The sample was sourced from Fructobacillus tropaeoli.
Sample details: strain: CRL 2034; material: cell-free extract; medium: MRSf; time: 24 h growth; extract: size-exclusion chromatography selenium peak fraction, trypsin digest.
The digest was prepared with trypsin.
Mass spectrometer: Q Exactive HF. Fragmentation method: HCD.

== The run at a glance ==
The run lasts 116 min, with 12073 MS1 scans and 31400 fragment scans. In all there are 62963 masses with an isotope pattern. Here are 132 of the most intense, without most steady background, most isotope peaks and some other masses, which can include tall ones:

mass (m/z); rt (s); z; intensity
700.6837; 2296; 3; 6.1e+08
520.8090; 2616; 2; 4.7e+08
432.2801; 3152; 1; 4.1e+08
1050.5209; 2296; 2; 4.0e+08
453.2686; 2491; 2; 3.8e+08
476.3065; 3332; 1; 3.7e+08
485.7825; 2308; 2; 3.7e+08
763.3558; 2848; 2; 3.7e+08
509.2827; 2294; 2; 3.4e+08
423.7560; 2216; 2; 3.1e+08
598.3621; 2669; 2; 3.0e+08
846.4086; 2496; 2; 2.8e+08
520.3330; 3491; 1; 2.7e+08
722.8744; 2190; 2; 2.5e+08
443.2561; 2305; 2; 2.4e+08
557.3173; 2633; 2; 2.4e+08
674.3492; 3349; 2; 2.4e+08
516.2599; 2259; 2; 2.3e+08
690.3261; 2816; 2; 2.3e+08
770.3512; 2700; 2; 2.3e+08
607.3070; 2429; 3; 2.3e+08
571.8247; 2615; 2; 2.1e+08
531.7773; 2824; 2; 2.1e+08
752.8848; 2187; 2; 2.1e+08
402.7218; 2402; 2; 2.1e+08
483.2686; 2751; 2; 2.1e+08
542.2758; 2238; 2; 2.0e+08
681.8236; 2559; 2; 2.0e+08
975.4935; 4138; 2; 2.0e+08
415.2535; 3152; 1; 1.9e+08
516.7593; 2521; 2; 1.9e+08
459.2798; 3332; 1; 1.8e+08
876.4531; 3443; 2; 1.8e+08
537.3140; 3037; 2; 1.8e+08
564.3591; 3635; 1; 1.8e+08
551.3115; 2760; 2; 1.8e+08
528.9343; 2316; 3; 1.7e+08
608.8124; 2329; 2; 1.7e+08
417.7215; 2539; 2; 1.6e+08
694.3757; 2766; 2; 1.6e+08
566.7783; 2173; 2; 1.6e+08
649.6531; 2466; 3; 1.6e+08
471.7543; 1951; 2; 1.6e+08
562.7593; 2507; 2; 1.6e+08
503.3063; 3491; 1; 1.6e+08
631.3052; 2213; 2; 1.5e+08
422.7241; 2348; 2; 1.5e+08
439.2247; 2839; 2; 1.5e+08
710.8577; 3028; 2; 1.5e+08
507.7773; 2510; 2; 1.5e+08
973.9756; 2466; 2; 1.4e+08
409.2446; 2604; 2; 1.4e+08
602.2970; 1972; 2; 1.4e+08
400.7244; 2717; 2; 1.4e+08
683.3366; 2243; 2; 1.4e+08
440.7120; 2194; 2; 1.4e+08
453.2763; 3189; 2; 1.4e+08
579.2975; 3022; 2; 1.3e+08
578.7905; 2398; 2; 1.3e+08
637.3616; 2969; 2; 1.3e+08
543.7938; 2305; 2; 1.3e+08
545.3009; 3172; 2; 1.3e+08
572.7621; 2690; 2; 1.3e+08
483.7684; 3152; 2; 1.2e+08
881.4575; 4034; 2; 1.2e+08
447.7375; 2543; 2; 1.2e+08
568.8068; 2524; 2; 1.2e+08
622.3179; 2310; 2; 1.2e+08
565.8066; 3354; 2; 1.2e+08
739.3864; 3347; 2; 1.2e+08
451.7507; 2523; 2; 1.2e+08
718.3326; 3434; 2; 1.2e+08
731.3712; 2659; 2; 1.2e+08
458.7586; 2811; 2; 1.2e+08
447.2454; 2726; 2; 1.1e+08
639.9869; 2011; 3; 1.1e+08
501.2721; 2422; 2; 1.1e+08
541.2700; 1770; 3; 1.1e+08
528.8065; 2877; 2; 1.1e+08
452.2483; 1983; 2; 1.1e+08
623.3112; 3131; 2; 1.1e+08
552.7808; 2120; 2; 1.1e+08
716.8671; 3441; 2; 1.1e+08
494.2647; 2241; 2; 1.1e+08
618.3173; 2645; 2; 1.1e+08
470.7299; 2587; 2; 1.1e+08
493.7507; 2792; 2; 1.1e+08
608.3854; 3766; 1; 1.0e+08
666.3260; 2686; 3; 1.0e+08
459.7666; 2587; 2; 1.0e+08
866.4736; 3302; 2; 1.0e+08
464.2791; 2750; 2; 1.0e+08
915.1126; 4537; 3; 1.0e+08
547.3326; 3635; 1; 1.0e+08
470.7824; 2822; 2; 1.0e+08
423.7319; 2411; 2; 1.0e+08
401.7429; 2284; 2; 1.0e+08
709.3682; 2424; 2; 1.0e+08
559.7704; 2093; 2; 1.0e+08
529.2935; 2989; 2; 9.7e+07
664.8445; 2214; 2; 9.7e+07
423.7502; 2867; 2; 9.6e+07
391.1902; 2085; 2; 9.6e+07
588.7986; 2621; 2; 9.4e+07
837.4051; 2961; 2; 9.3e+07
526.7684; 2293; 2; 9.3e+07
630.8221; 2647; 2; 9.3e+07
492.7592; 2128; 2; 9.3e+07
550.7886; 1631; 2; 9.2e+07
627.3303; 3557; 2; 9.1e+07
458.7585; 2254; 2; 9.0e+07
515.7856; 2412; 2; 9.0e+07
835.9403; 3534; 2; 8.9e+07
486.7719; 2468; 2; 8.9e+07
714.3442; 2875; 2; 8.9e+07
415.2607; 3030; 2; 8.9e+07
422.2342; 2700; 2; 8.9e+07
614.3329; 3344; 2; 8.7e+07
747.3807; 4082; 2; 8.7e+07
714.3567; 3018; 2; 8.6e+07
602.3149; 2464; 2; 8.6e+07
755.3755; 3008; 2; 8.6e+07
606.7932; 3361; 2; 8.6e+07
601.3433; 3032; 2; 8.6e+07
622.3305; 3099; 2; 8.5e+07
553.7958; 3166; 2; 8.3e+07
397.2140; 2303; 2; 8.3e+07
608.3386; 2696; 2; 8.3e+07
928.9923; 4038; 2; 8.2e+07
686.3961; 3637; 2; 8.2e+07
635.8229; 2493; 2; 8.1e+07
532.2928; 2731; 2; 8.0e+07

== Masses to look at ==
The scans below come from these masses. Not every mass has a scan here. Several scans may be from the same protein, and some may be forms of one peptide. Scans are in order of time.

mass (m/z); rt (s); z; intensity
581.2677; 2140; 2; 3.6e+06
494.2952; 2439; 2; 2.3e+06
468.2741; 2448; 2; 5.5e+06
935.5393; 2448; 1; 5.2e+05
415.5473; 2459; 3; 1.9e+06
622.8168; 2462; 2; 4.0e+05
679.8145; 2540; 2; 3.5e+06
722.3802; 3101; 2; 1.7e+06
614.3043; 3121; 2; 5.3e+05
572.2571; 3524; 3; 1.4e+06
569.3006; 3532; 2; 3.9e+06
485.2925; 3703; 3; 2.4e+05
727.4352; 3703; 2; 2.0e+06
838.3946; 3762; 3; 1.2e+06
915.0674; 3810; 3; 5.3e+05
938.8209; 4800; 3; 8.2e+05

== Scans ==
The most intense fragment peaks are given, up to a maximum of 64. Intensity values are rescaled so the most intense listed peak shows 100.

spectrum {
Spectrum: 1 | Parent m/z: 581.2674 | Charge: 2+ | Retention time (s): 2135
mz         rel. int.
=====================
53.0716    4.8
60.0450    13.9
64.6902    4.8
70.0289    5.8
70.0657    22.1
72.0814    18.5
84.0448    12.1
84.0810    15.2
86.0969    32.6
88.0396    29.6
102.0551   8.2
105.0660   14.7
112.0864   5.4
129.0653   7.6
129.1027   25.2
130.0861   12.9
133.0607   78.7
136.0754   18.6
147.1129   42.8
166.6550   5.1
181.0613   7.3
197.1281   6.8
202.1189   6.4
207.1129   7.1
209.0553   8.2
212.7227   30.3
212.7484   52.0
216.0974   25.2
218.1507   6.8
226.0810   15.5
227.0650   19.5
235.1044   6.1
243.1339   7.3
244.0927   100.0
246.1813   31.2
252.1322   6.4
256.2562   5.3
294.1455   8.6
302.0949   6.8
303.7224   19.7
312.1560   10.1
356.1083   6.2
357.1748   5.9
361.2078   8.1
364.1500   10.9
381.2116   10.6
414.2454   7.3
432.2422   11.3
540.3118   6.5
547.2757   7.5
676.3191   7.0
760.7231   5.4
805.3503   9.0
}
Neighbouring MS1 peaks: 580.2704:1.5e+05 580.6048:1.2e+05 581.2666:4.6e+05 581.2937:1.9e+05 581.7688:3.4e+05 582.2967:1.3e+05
Best match: DQIEEDADVK
Probability: 99%
Next best: none in contention
Ions assigned: 72.0814 Imm-V, 84.0448 Imm-E-H2O, 84.0810 Imm-K-NH3, 86.0969 Imm-L/I, 88.0396 a1, 102.0551 Imm-E, 129.1027 y1-H2O, 130.0861 y1-NH3, 147.1129 y1, 216.0974 a2, 226.0810 b2-H2O, 227.0650 b2-NH3, 243.1339 int(IE), 244.0927 b2, 246.1813 y2, 357.1748 b3, 361.2078 y3, 432.2422 y4, 547.2757 y5, 676.3191 y6, 805.3503 y7

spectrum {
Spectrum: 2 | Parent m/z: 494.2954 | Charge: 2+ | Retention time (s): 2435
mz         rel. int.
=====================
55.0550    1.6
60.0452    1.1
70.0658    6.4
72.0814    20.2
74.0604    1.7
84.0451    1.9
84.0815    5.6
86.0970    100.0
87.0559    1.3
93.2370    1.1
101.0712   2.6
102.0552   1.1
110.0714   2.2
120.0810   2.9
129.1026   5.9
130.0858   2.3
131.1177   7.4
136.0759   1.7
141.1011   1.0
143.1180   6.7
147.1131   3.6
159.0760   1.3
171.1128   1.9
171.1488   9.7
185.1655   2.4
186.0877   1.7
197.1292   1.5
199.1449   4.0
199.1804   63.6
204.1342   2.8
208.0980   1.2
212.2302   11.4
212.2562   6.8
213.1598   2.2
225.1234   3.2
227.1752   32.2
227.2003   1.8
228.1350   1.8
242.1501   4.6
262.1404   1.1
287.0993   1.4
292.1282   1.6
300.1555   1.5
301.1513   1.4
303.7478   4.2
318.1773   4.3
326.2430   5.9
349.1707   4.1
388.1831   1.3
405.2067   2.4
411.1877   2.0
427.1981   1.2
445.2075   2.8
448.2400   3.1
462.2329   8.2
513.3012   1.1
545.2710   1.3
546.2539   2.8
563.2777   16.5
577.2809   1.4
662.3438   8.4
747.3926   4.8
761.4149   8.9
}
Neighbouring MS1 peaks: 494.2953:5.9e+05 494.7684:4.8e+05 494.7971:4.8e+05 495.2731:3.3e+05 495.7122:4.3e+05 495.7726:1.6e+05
Best match: LIVVTGSNGK
Probability: 99%
Next best: none in contention
Ions assigned: 60.0452 Imm-S, 72.0814 Imm-V, 74.0604 Imm-T, 84.0815 Imm-K-NH3, 86.0970 Imm-L/I, 87.0559 Imm-N, 129.1026 y1-H2O, 130.0858 y1-NH3, 147.1131 y1, 159.0760 int(TG), 171.1488 int(VV-CO), 185.1655 int(IV-CO), 199.1449 int(VV), 199.1804 a2, 204.1342 y2, 213.1598 int(IV), 227.1752 b2, 301.1513 y3-NH3, 318.1773 y3, 326.2430 b3, 388.1831 y4-NH3, 405.2067 y4, 445.2075 y5-NH3, 462.2329 y5, 545.2710 y6-H2O, 546.2539 y6-NH3, 563.2777 y6, 662.3438 y7, 761.4149 y8
Further peaks fit a co-eluting peptide: LQGIEVSDK, 2+, precursor 494.77. Ions: 242.1501 b2, 262.1404 y2, 349.1707 y3, 448.2400 y4, 577.2809 y5, 747.3926 y7

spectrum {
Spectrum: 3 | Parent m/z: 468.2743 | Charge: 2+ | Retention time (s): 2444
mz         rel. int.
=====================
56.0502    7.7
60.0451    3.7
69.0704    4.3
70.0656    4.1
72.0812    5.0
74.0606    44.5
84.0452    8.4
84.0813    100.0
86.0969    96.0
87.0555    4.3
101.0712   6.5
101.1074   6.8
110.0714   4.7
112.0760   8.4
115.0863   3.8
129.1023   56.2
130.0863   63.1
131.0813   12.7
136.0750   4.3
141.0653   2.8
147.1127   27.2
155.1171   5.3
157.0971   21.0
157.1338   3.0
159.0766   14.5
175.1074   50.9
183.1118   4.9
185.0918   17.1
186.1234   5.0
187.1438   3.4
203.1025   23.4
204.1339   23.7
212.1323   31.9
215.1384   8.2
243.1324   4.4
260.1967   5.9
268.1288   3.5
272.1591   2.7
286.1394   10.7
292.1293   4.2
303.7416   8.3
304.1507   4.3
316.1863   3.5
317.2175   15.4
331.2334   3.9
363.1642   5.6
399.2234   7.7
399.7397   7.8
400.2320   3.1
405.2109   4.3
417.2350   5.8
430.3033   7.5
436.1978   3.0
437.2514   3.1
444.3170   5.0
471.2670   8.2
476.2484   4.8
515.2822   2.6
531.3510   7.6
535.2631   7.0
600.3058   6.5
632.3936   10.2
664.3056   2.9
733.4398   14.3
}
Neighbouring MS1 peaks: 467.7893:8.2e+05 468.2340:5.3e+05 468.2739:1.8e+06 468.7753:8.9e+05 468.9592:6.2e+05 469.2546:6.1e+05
Best match: TTTTTLLGK
Probability: 99%
Next best: none in contention
Ions assigned: 74.0606 a1, 84.0813 Imm-K-NH3, 86.0969 Imm-L/I, 101.1074 Imm-K, 129.1023 y1-H2O, 130.0863 y1-NH3, 147.1127 y1, 175.1074 a2, 185.0918 b2-H2O, 186.1234 y2-H2O, 187.1438 int(TL-CO), 203.1025 b2, 204.1339 y2, 215.1384 int(TL), 286.1394 b3-H2O, 304.1507 b3, 316.1863 int(TTL), 317.2175 y3, 417.2350 int(TTTL), 430.3033 y4, 531.3510 y5, 632.3936 y6, 733.4398 y7

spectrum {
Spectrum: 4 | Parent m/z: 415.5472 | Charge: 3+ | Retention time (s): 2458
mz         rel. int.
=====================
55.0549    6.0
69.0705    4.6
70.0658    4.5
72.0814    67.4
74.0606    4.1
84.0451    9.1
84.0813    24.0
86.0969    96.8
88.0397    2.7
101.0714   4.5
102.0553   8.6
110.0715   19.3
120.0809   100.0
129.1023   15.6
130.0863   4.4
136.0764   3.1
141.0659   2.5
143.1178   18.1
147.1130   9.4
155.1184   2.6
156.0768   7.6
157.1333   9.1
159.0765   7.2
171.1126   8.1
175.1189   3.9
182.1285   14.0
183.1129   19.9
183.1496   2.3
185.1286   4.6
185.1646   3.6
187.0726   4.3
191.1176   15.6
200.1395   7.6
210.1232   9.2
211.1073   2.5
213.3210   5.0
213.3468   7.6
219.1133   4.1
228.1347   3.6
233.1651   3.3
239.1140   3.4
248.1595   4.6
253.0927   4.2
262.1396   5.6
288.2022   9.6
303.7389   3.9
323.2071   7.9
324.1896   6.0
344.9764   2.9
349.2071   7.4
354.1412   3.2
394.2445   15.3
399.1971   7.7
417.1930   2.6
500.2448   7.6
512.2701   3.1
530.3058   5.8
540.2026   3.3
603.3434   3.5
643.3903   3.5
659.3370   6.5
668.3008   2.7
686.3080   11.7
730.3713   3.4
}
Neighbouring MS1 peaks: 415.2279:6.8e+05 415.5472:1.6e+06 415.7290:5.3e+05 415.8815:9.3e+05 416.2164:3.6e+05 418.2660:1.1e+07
Best match: QVIAFGETHDK
Probability: 99%
Next best: none in contention
Ions assigned: 72.0814 Imm-V, 74.0606 y1++, 84.0451 Imm-E-H2O, 84.0813 Imm-K-NH3, 86.0969 Imm-L/I, 88.0397 Imm-D, 101.0714 a1, 102.0553 Imm-E, 110.0715 Imm-H, 120.0809 Imm-F, 129.1023 y1-H2O, 130.0863 y1-NH3, 147.1130 y1, 157.1333 int(IA-CO), 159.0765 int(GE-CO), 185.1286 int(IA), 187.0726 int(GE), 191.1176 int(AF-CO), 200.1395 a2, 210.1232 b2-H2O, 211.1073 b2-NH3, 219.1133 int(AF), 228.1347 b2, 239.1140 int(TH), 253.0927 int(HD), 262.1396 y2, 323.2071 b3-H2O, 324.1896 b3-NH3, 354.1412 int(THD), 394.2445 b4-H2O, 399.1971 y3, 417.1930 y7++, 500.2448 y4, 668.3008 y6-H2O, 686.3080 y6

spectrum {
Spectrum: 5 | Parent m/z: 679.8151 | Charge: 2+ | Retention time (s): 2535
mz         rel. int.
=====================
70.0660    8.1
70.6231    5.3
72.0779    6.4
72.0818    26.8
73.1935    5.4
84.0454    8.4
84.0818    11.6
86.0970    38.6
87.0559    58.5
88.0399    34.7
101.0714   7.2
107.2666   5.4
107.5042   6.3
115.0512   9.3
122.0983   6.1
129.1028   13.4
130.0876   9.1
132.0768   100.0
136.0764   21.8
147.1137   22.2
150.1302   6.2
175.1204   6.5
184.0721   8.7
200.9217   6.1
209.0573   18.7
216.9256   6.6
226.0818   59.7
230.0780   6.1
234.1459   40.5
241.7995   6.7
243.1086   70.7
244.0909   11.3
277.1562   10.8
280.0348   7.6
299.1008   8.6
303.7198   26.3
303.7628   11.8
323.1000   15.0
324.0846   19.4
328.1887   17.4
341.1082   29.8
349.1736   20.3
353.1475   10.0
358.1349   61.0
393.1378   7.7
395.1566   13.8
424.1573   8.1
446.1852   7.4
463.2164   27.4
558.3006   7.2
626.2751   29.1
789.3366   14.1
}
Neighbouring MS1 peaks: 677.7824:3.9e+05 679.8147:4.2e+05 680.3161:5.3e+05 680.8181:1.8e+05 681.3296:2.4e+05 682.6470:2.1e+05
Best match: NQDVLYYNDSK
Probability: 99%
Next best: none in contention
Ions assigned: 72.0818 Imm-V, 84.0454 Imm-Q-NH3, 84.0818 Imm-K-NH3, 86.0970 Imm-L/I, 87.0559 a1, 88.0399 Imm-D, 101.0714 Imm-Q, 129.1028 y1-H2O, 130.0876 y1-NH3, 136.0764 Imm-Y, 147.1137 y1, 226.0818 b2-NH3, 230.0780 int(ND), 234.1459 y2, 243.1086 b2, 244.0909 int(QD), 277.1562 int(LY), 328.1887 int(DVL), 341.1082 b3-NH3, 349.1736 y3, 358.1349 b3, 393.1378 int(YND), 446.1852 y4-NH3, 463.2164 y4, 626.2751 y5, 789.3366 y6

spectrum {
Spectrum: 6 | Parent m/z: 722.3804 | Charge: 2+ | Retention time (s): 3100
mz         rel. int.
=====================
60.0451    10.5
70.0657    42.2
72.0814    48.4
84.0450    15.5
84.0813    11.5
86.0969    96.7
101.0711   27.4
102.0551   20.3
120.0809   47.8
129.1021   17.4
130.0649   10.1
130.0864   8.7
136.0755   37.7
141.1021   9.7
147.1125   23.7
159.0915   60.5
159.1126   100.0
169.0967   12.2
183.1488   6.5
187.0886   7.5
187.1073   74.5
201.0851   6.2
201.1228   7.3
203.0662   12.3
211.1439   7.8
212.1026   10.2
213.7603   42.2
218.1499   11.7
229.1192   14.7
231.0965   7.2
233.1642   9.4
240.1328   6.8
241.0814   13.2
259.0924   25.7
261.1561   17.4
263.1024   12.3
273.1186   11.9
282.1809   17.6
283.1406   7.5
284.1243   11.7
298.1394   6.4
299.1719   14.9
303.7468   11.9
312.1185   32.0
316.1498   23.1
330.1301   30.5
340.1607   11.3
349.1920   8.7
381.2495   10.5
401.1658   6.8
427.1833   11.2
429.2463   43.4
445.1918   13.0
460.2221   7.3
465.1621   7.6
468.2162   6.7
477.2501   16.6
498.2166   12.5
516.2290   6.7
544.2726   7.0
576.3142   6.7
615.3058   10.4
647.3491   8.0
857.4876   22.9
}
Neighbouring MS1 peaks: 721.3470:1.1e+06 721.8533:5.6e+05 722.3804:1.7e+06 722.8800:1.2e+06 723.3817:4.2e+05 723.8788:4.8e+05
Best match: SVEEAAPLAVQMAK
Probability: 99%
Next best: none in contention
Ions assigned: 60.0451 a1, 70.0657 Imm-P, 72.0814 Imm-V, 84.0450 Imm-E-H2O, 84.0813 Imm-K-NH3, 86.0969 Imm-L/I, 101.0711 Imm-Q, 102.0551 Imm-E, 129.1021 y1-H2O, 130.0864 y1-NH3, 147.1125 y1, 159.1126 a2, 169.0967 b2-H2O, 183.1488 int(PL-CO), 187.1073 b2, 201.0851 int(EA), 201.1228 y2-NH3, 211.1439 int(PL), 218.1499 y2, 229.1192 int(VE), 231.0965 int(EE-CO), 240.1328 int(AAP), 241.0814 int(EE-H2O), 259.0924 int(EE), 282.1809 int(APL), 298.1394 b3-H2O, 299.1719 int(AVQ), 312.1185 int(EEA-H2O), 316.1498 b3, 330.1301 int(EEA), 349.1920 y3, 381.2495 int(PLAV), 401.1658 int(EEAA), 427.1833 b4-H2O, 429.2463 y8++, 445.1918 b4, 460.2221 y4-NH3, 477.2501 y4, 498.2166 b5-H2O, 516.2290 b5, 576.3142 y5, 647.3491 y6, 857.4876 y8

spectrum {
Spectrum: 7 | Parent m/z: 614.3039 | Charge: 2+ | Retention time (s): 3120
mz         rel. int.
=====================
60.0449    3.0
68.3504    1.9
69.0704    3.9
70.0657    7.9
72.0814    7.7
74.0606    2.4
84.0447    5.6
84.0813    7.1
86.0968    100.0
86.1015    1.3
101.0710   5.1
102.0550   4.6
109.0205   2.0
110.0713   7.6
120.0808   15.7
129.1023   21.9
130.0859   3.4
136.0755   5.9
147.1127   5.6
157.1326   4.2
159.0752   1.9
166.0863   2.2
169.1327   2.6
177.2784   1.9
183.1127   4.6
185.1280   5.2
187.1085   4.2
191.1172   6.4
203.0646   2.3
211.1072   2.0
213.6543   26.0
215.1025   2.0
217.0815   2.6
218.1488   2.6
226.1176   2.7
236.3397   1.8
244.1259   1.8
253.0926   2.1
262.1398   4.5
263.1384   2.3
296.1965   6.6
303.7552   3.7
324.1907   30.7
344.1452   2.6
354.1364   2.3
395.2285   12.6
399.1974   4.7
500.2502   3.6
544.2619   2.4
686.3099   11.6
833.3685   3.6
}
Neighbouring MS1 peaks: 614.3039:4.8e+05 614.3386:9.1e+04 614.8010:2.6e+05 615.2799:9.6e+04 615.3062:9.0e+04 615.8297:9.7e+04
Compared with scan 4, this peptide measures about 17.03 Da lighter. Recurring here: scan 4's y1, y2, y3, y4 and y6. Moved by the same mass: that scan's b2 to 211.1072.
Best match: [Gln->pyro-Glu]-QVIAFGETHDK
Probability: 99%
Next best: none in contention
Ions assigned: 72.0814 Imm-V, 74.0606 Imm-T, 84.0447 a1, 84.0813 Imm-K-NH3, 86.0968 Imm-L/I, 101.0710 Imm-Q, 102.0550 Imm-E, 110.0713 Imm-H, 120.0808 Imm-F, 129.1023 y1-H2O, 130.0859 y1-NH3, 147.1127 y1, 157.1326 int(IA-CO), 183.1127 a2, 185.1280 int(IA), 211.1072 b2, 244.1259 y2-H2O, 253.0926 int(HD), 262.1398 y2, 296.1965 a3, 324.1907 b3, 395.2285 b4, 399.1974 y3, 500.2502 y4, 686.3099 y6, 833.3685 y7

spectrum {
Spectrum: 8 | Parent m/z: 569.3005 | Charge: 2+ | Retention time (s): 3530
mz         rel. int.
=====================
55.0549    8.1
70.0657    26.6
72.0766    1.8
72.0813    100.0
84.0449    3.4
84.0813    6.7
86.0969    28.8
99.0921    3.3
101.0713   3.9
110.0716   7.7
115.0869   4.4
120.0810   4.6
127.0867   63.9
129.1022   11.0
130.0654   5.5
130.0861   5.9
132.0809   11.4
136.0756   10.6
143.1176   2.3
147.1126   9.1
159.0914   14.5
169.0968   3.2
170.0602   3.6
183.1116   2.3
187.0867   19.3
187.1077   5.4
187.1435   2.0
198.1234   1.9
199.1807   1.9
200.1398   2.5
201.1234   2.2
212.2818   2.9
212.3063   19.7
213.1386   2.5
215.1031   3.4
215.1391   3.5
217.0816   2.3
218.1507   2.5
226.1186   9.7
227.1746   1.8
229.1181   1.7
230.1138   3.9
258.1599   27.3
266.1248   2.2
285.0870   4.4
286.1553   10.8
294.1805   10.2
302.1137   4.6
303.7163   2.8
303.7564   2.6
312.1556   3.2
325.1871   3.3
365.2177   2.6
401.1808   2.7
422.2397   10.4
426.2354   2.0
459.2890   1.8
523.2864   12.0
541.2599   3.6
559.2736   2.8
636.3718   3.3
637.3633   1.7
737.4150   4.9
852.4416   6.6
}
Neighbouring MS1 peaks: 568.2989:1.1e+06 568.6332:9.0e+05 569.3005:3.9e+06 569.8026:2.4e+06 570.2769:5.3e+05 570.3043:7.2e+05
Best match: VWDTITGAFK
Probability: 99%
Next best: none in contention
Ions assigned: 72.0813 Imm-V, 84.0813 Imm-K-NH3, 86.0969 Imm-L/I, 120.0810 Imm-F, 129.1022 y1-H2O, 130.0861 y1-NH3, 147.1126 y1, 159.0914 Imm-W, 187.1435 int(TI-CO), 215.1391 int(TI), 217.0816 int(DT), 230.1138 int(TGA), 258.1599 a2, 286.1553 b2, 294.1805 y2, 302.1137 int(WD), 365.2177 y3, 401.1808 b3, 422.2397 y4, 523.2864 y5, 636.3718 y6, 737.4150 y7, 852.4416 y8

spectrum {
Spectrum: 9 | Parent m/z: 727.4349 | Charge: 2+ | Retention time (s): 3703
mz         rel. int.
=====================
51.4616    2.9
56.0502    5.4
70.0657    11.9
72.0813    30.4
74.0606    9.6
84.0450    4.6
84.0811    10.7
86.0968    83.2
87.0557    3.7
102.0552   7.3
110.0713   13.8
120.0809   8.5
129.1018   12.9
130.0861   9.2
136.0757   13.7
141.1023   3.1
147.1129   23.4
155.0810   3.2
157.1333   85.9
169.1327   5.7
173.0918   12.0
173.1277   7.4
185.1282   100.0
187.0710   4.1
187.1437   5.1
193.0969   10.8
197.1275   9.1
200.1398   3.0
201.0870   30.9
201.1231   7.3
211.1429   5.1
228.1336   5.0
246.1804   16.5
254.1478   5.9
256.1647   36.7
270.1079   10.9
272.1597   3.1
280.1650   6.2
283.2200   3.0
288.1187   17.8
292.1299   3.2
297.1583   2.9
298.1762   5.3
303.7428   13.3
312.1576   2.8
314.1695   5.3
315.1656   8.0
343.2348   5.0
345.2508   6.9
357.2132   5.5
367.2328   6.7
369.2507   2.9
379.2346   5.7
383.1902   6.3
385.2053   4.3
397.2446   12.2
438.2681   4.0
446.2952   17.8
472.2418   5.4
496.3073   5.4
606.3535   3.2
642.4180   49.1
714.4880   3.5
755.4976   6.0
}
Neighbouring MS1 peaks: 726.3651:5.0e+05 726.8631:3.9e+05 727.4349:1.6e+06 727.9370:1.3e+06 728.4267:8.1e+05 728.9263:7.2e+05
Best match: ALAESLNLPVTVVK
Probability: 99%
Next best: none in contention
Ions assigned: 70.0657 Imm-P, 72.0813 Imm-V, 74.0606 Imm-T, 84.0450 Imm-E-H2O, 84.0811 Imm-K-NH3, 86.0968 Imm-L/I, 87.0557 Imm-N, 102.0552 Imm-E, 129.1018 y1-H2O, 130.0861 y1-NH3, 147.1129 y1, 157.1333 a2, 169.1327 int(PV-CO), 173.0918 int(AE-CO), 173.1277 int(SL-CO), 185.1282 b2, 197.1275 int(PV), 200.1398 int(LN-CO), 201.0870 int(AE), 201.1231 int(SL), 211.1429 int(LP), 228.1336 int(LN), 246.1804 y2, 256.1647 b3, 270.1079 int(AES-H2O), 280.1650 int(PVT-H2O), 288.1187 int(AES), 298.1762 int(PVT), 314.1695 int(LAE), 315.1656 int(SLN), 345.2508 y3, 357.2132 a4, 369.2507 y7-H2O++, 385.2053 b4, 397.2446 int(PVTV), 438.2681 int(LNLP), 446.2952 y4, 472.2418 b5, 642.4180 y6, 755.4976 y7

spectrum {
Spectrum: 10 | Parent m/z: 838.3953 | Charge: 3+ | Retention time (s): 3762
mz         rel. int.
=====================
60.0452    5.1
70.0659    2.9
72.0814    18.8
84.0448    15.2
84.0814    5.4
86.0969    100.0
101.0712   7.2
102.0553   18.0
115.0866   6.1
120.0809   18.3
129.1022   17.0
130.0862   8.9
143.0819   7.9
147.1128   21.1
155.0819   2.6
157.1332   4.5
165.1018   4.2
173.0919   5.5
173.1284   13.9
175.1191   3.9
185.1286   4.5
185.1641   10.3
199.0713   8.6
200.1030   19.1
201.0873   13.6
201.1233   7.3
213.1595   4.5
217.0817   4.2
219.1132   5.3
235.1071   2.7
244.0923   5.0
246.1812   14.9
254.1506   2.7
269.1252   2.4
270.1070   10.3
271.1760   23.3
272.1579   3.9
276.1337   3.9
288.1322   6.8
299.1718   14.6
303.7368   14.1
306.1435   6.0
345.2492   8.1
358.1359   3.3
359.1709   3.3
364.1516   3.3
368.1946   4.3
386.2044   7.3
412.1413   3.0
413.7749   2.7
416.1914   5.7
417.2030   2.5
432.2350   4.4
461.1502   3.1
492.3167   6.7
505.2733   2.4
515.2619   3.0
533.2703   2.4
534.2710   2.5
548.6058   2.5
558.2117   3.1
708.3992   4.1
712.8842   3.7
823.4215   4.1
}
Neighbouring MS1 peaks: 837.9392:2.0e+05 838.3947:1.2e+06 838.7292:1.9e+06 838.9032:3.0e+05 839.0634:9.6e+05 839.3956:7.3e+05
Best match: AAGVSFAENDQAESLAEDTDFVVK
Probability: 90%
Next best: none in contention
Ions assigned: 60.0452 Imm-S, 72.0814 Imm-V, 84.0448 Imm-E-H2O, 84.0814 Imm-K-NH3, 86.0969 Imm-L/I, 101.0712 Imm-Q, 102.0553 Imm-E, 115.0866 a2, 120.0809 Imm-F, 129.1022 y1-H2O, 130.0862 y1-NH3, 143.0819 b2, 147.1128 y1, 157.1332 int(LA-CO), 173.0919 int(AE-CO), 173.1284 y3++, 185.1286 int(LA), 199.0713 int(ES-H2O), 200.1030 b3, 201.0873 int(AE), 201.1233 int(SL), 217.0817 int(ES), 219.1132 int(FA), 235.1071 int(SF), 244.0923 int(EN), 246.1812 y2, 254.1506 int(SLA-H2O), 271.1760 a4, 272.1579 int(SLA), 288.1322 int(SFA-H2O), 299.1718 b4, 306.1435 int(SFA), 345.2492 y3, 358.1359 int(NDQ), 364.1516 int(TDF), 368.1946 b5-H2O, 386.2044 b5, 461.1502 int(EDTD), 492.3167 y4, 505.2733 a6, 515.2619 b6-H2O, 533.2703 b6, 708.3992 y6, 823.4215 y7

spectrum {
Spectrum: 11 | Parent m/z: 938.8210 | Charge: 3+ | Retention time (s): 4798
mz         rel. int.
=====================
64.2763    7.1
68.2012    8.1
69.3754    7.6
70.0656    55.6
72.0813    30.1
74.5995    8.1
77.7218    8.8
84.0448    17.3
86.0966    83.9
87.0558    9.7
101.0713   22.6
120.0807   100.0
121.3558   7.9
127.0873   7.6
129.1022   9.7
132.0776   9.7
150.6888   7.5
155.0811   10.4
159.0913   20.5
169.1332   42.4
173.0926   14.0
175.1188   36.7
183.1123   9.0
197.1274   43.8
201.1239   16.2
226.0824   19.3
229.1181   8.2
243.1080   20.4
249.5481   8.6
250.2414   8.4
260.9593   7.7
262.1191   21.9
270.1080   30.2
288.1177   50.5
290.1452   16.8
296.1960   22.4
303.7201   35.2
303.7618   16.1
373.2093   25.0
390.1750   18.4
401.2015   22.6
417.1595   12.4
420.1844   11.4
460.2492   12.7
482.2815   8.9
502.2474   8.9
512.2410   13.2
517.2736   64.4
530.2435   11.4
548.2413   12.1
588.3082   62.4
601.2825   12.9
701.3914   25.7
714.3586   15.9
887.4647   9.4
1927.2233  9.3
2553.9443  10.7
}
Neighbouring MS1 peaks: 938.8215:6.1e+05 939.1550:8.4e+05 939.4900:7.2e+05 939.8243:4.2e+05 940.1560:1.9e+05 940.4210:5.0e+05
Best match: ATDIEATQAALSAFNQPVVWLAGGLDR
Probability: 90%
Next best: none in contention
Ions assigned: 70.0656 Imm-P, 72.0813 Imm-V, 84.0448 Imm-E-H2O, 86.0966 Imm-L/I, 87.0558 Imm-N, 101.0713 Imm-Q, 120.0807 Imm-F, 155.0811 b2-H2O, 159.0913 Imm-W, 169.1332 int(PV-CO), 173.0926 b2, 175.1188 y1, 183.1123 int(LS-H2O), 197.1274 int(PV), 201.1239 int(LS), 229.1181 int(DI), 243.1080 int(NQ), 262.1191 int(FN), 270.1080 b3-H2O, 288.1177 b3, 290.1452 y2, 296.1960 int(PVV), 373.2093 a4, 390.1750 int(FNQ), 401.2015 b4, 420.1844 int(SAFN), 460.2492 y4, 502.2474 a5, 517.2736 y5, 530.2435 b5, 588.3082 y6, 601.2825 b6, 701.3914 y7, 887.4647 y8

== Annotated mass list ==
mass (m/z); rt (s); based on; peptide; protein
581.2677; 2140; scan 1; DQIEEDADVK; murD
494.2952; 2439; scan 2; LIVVTGSNGK; murD
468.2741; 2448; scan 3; TTTTTLLGK; murD
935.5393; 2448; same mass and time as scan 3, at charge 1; TTTTTLLGK; murD
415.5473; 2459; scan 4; QVIAFGETHDK; murD
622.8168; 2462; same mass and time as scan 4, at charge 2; QVIAFGETHDK; murD
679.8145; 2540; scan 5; NQDVLYYNDSK; murD
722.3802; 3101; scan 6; SVEEAAPLAVQMAK; murD
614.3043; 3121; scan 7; [Gln->pyro-Glu]-QVIAFGETHDK; murD
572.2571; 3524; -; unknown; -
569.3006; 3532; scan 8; VWDTITGAFK; Peptidoglycan transglycosylase/transpeptidas e (MrcB) (A0ABN9YPG0)
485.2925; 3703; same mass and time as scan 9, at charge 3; ALAESLNLPVTVVK; murD
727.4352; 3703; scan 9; ALAESLNLPVTVVK; murD
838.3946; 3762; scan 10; AAGVSFAENDQAESLAEDTDFVVK; murD
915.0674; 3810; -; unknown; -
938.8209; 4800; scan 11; ATDIEATQAALSAFNQPVVWLAGGLDR; murD

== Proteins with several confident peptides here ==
- Scans 1, 2, 3, 4, 5, 6, 7, 9, 10 and 11: 9 peptides of UDP-N-acetylmuramoylalanine--D-glutamate ligase (murD, A0A3F3HC32). These scans cover residues 40-49, 53-76, 112-130, 320-357, 373-383 and 386-413 of its 451 residues.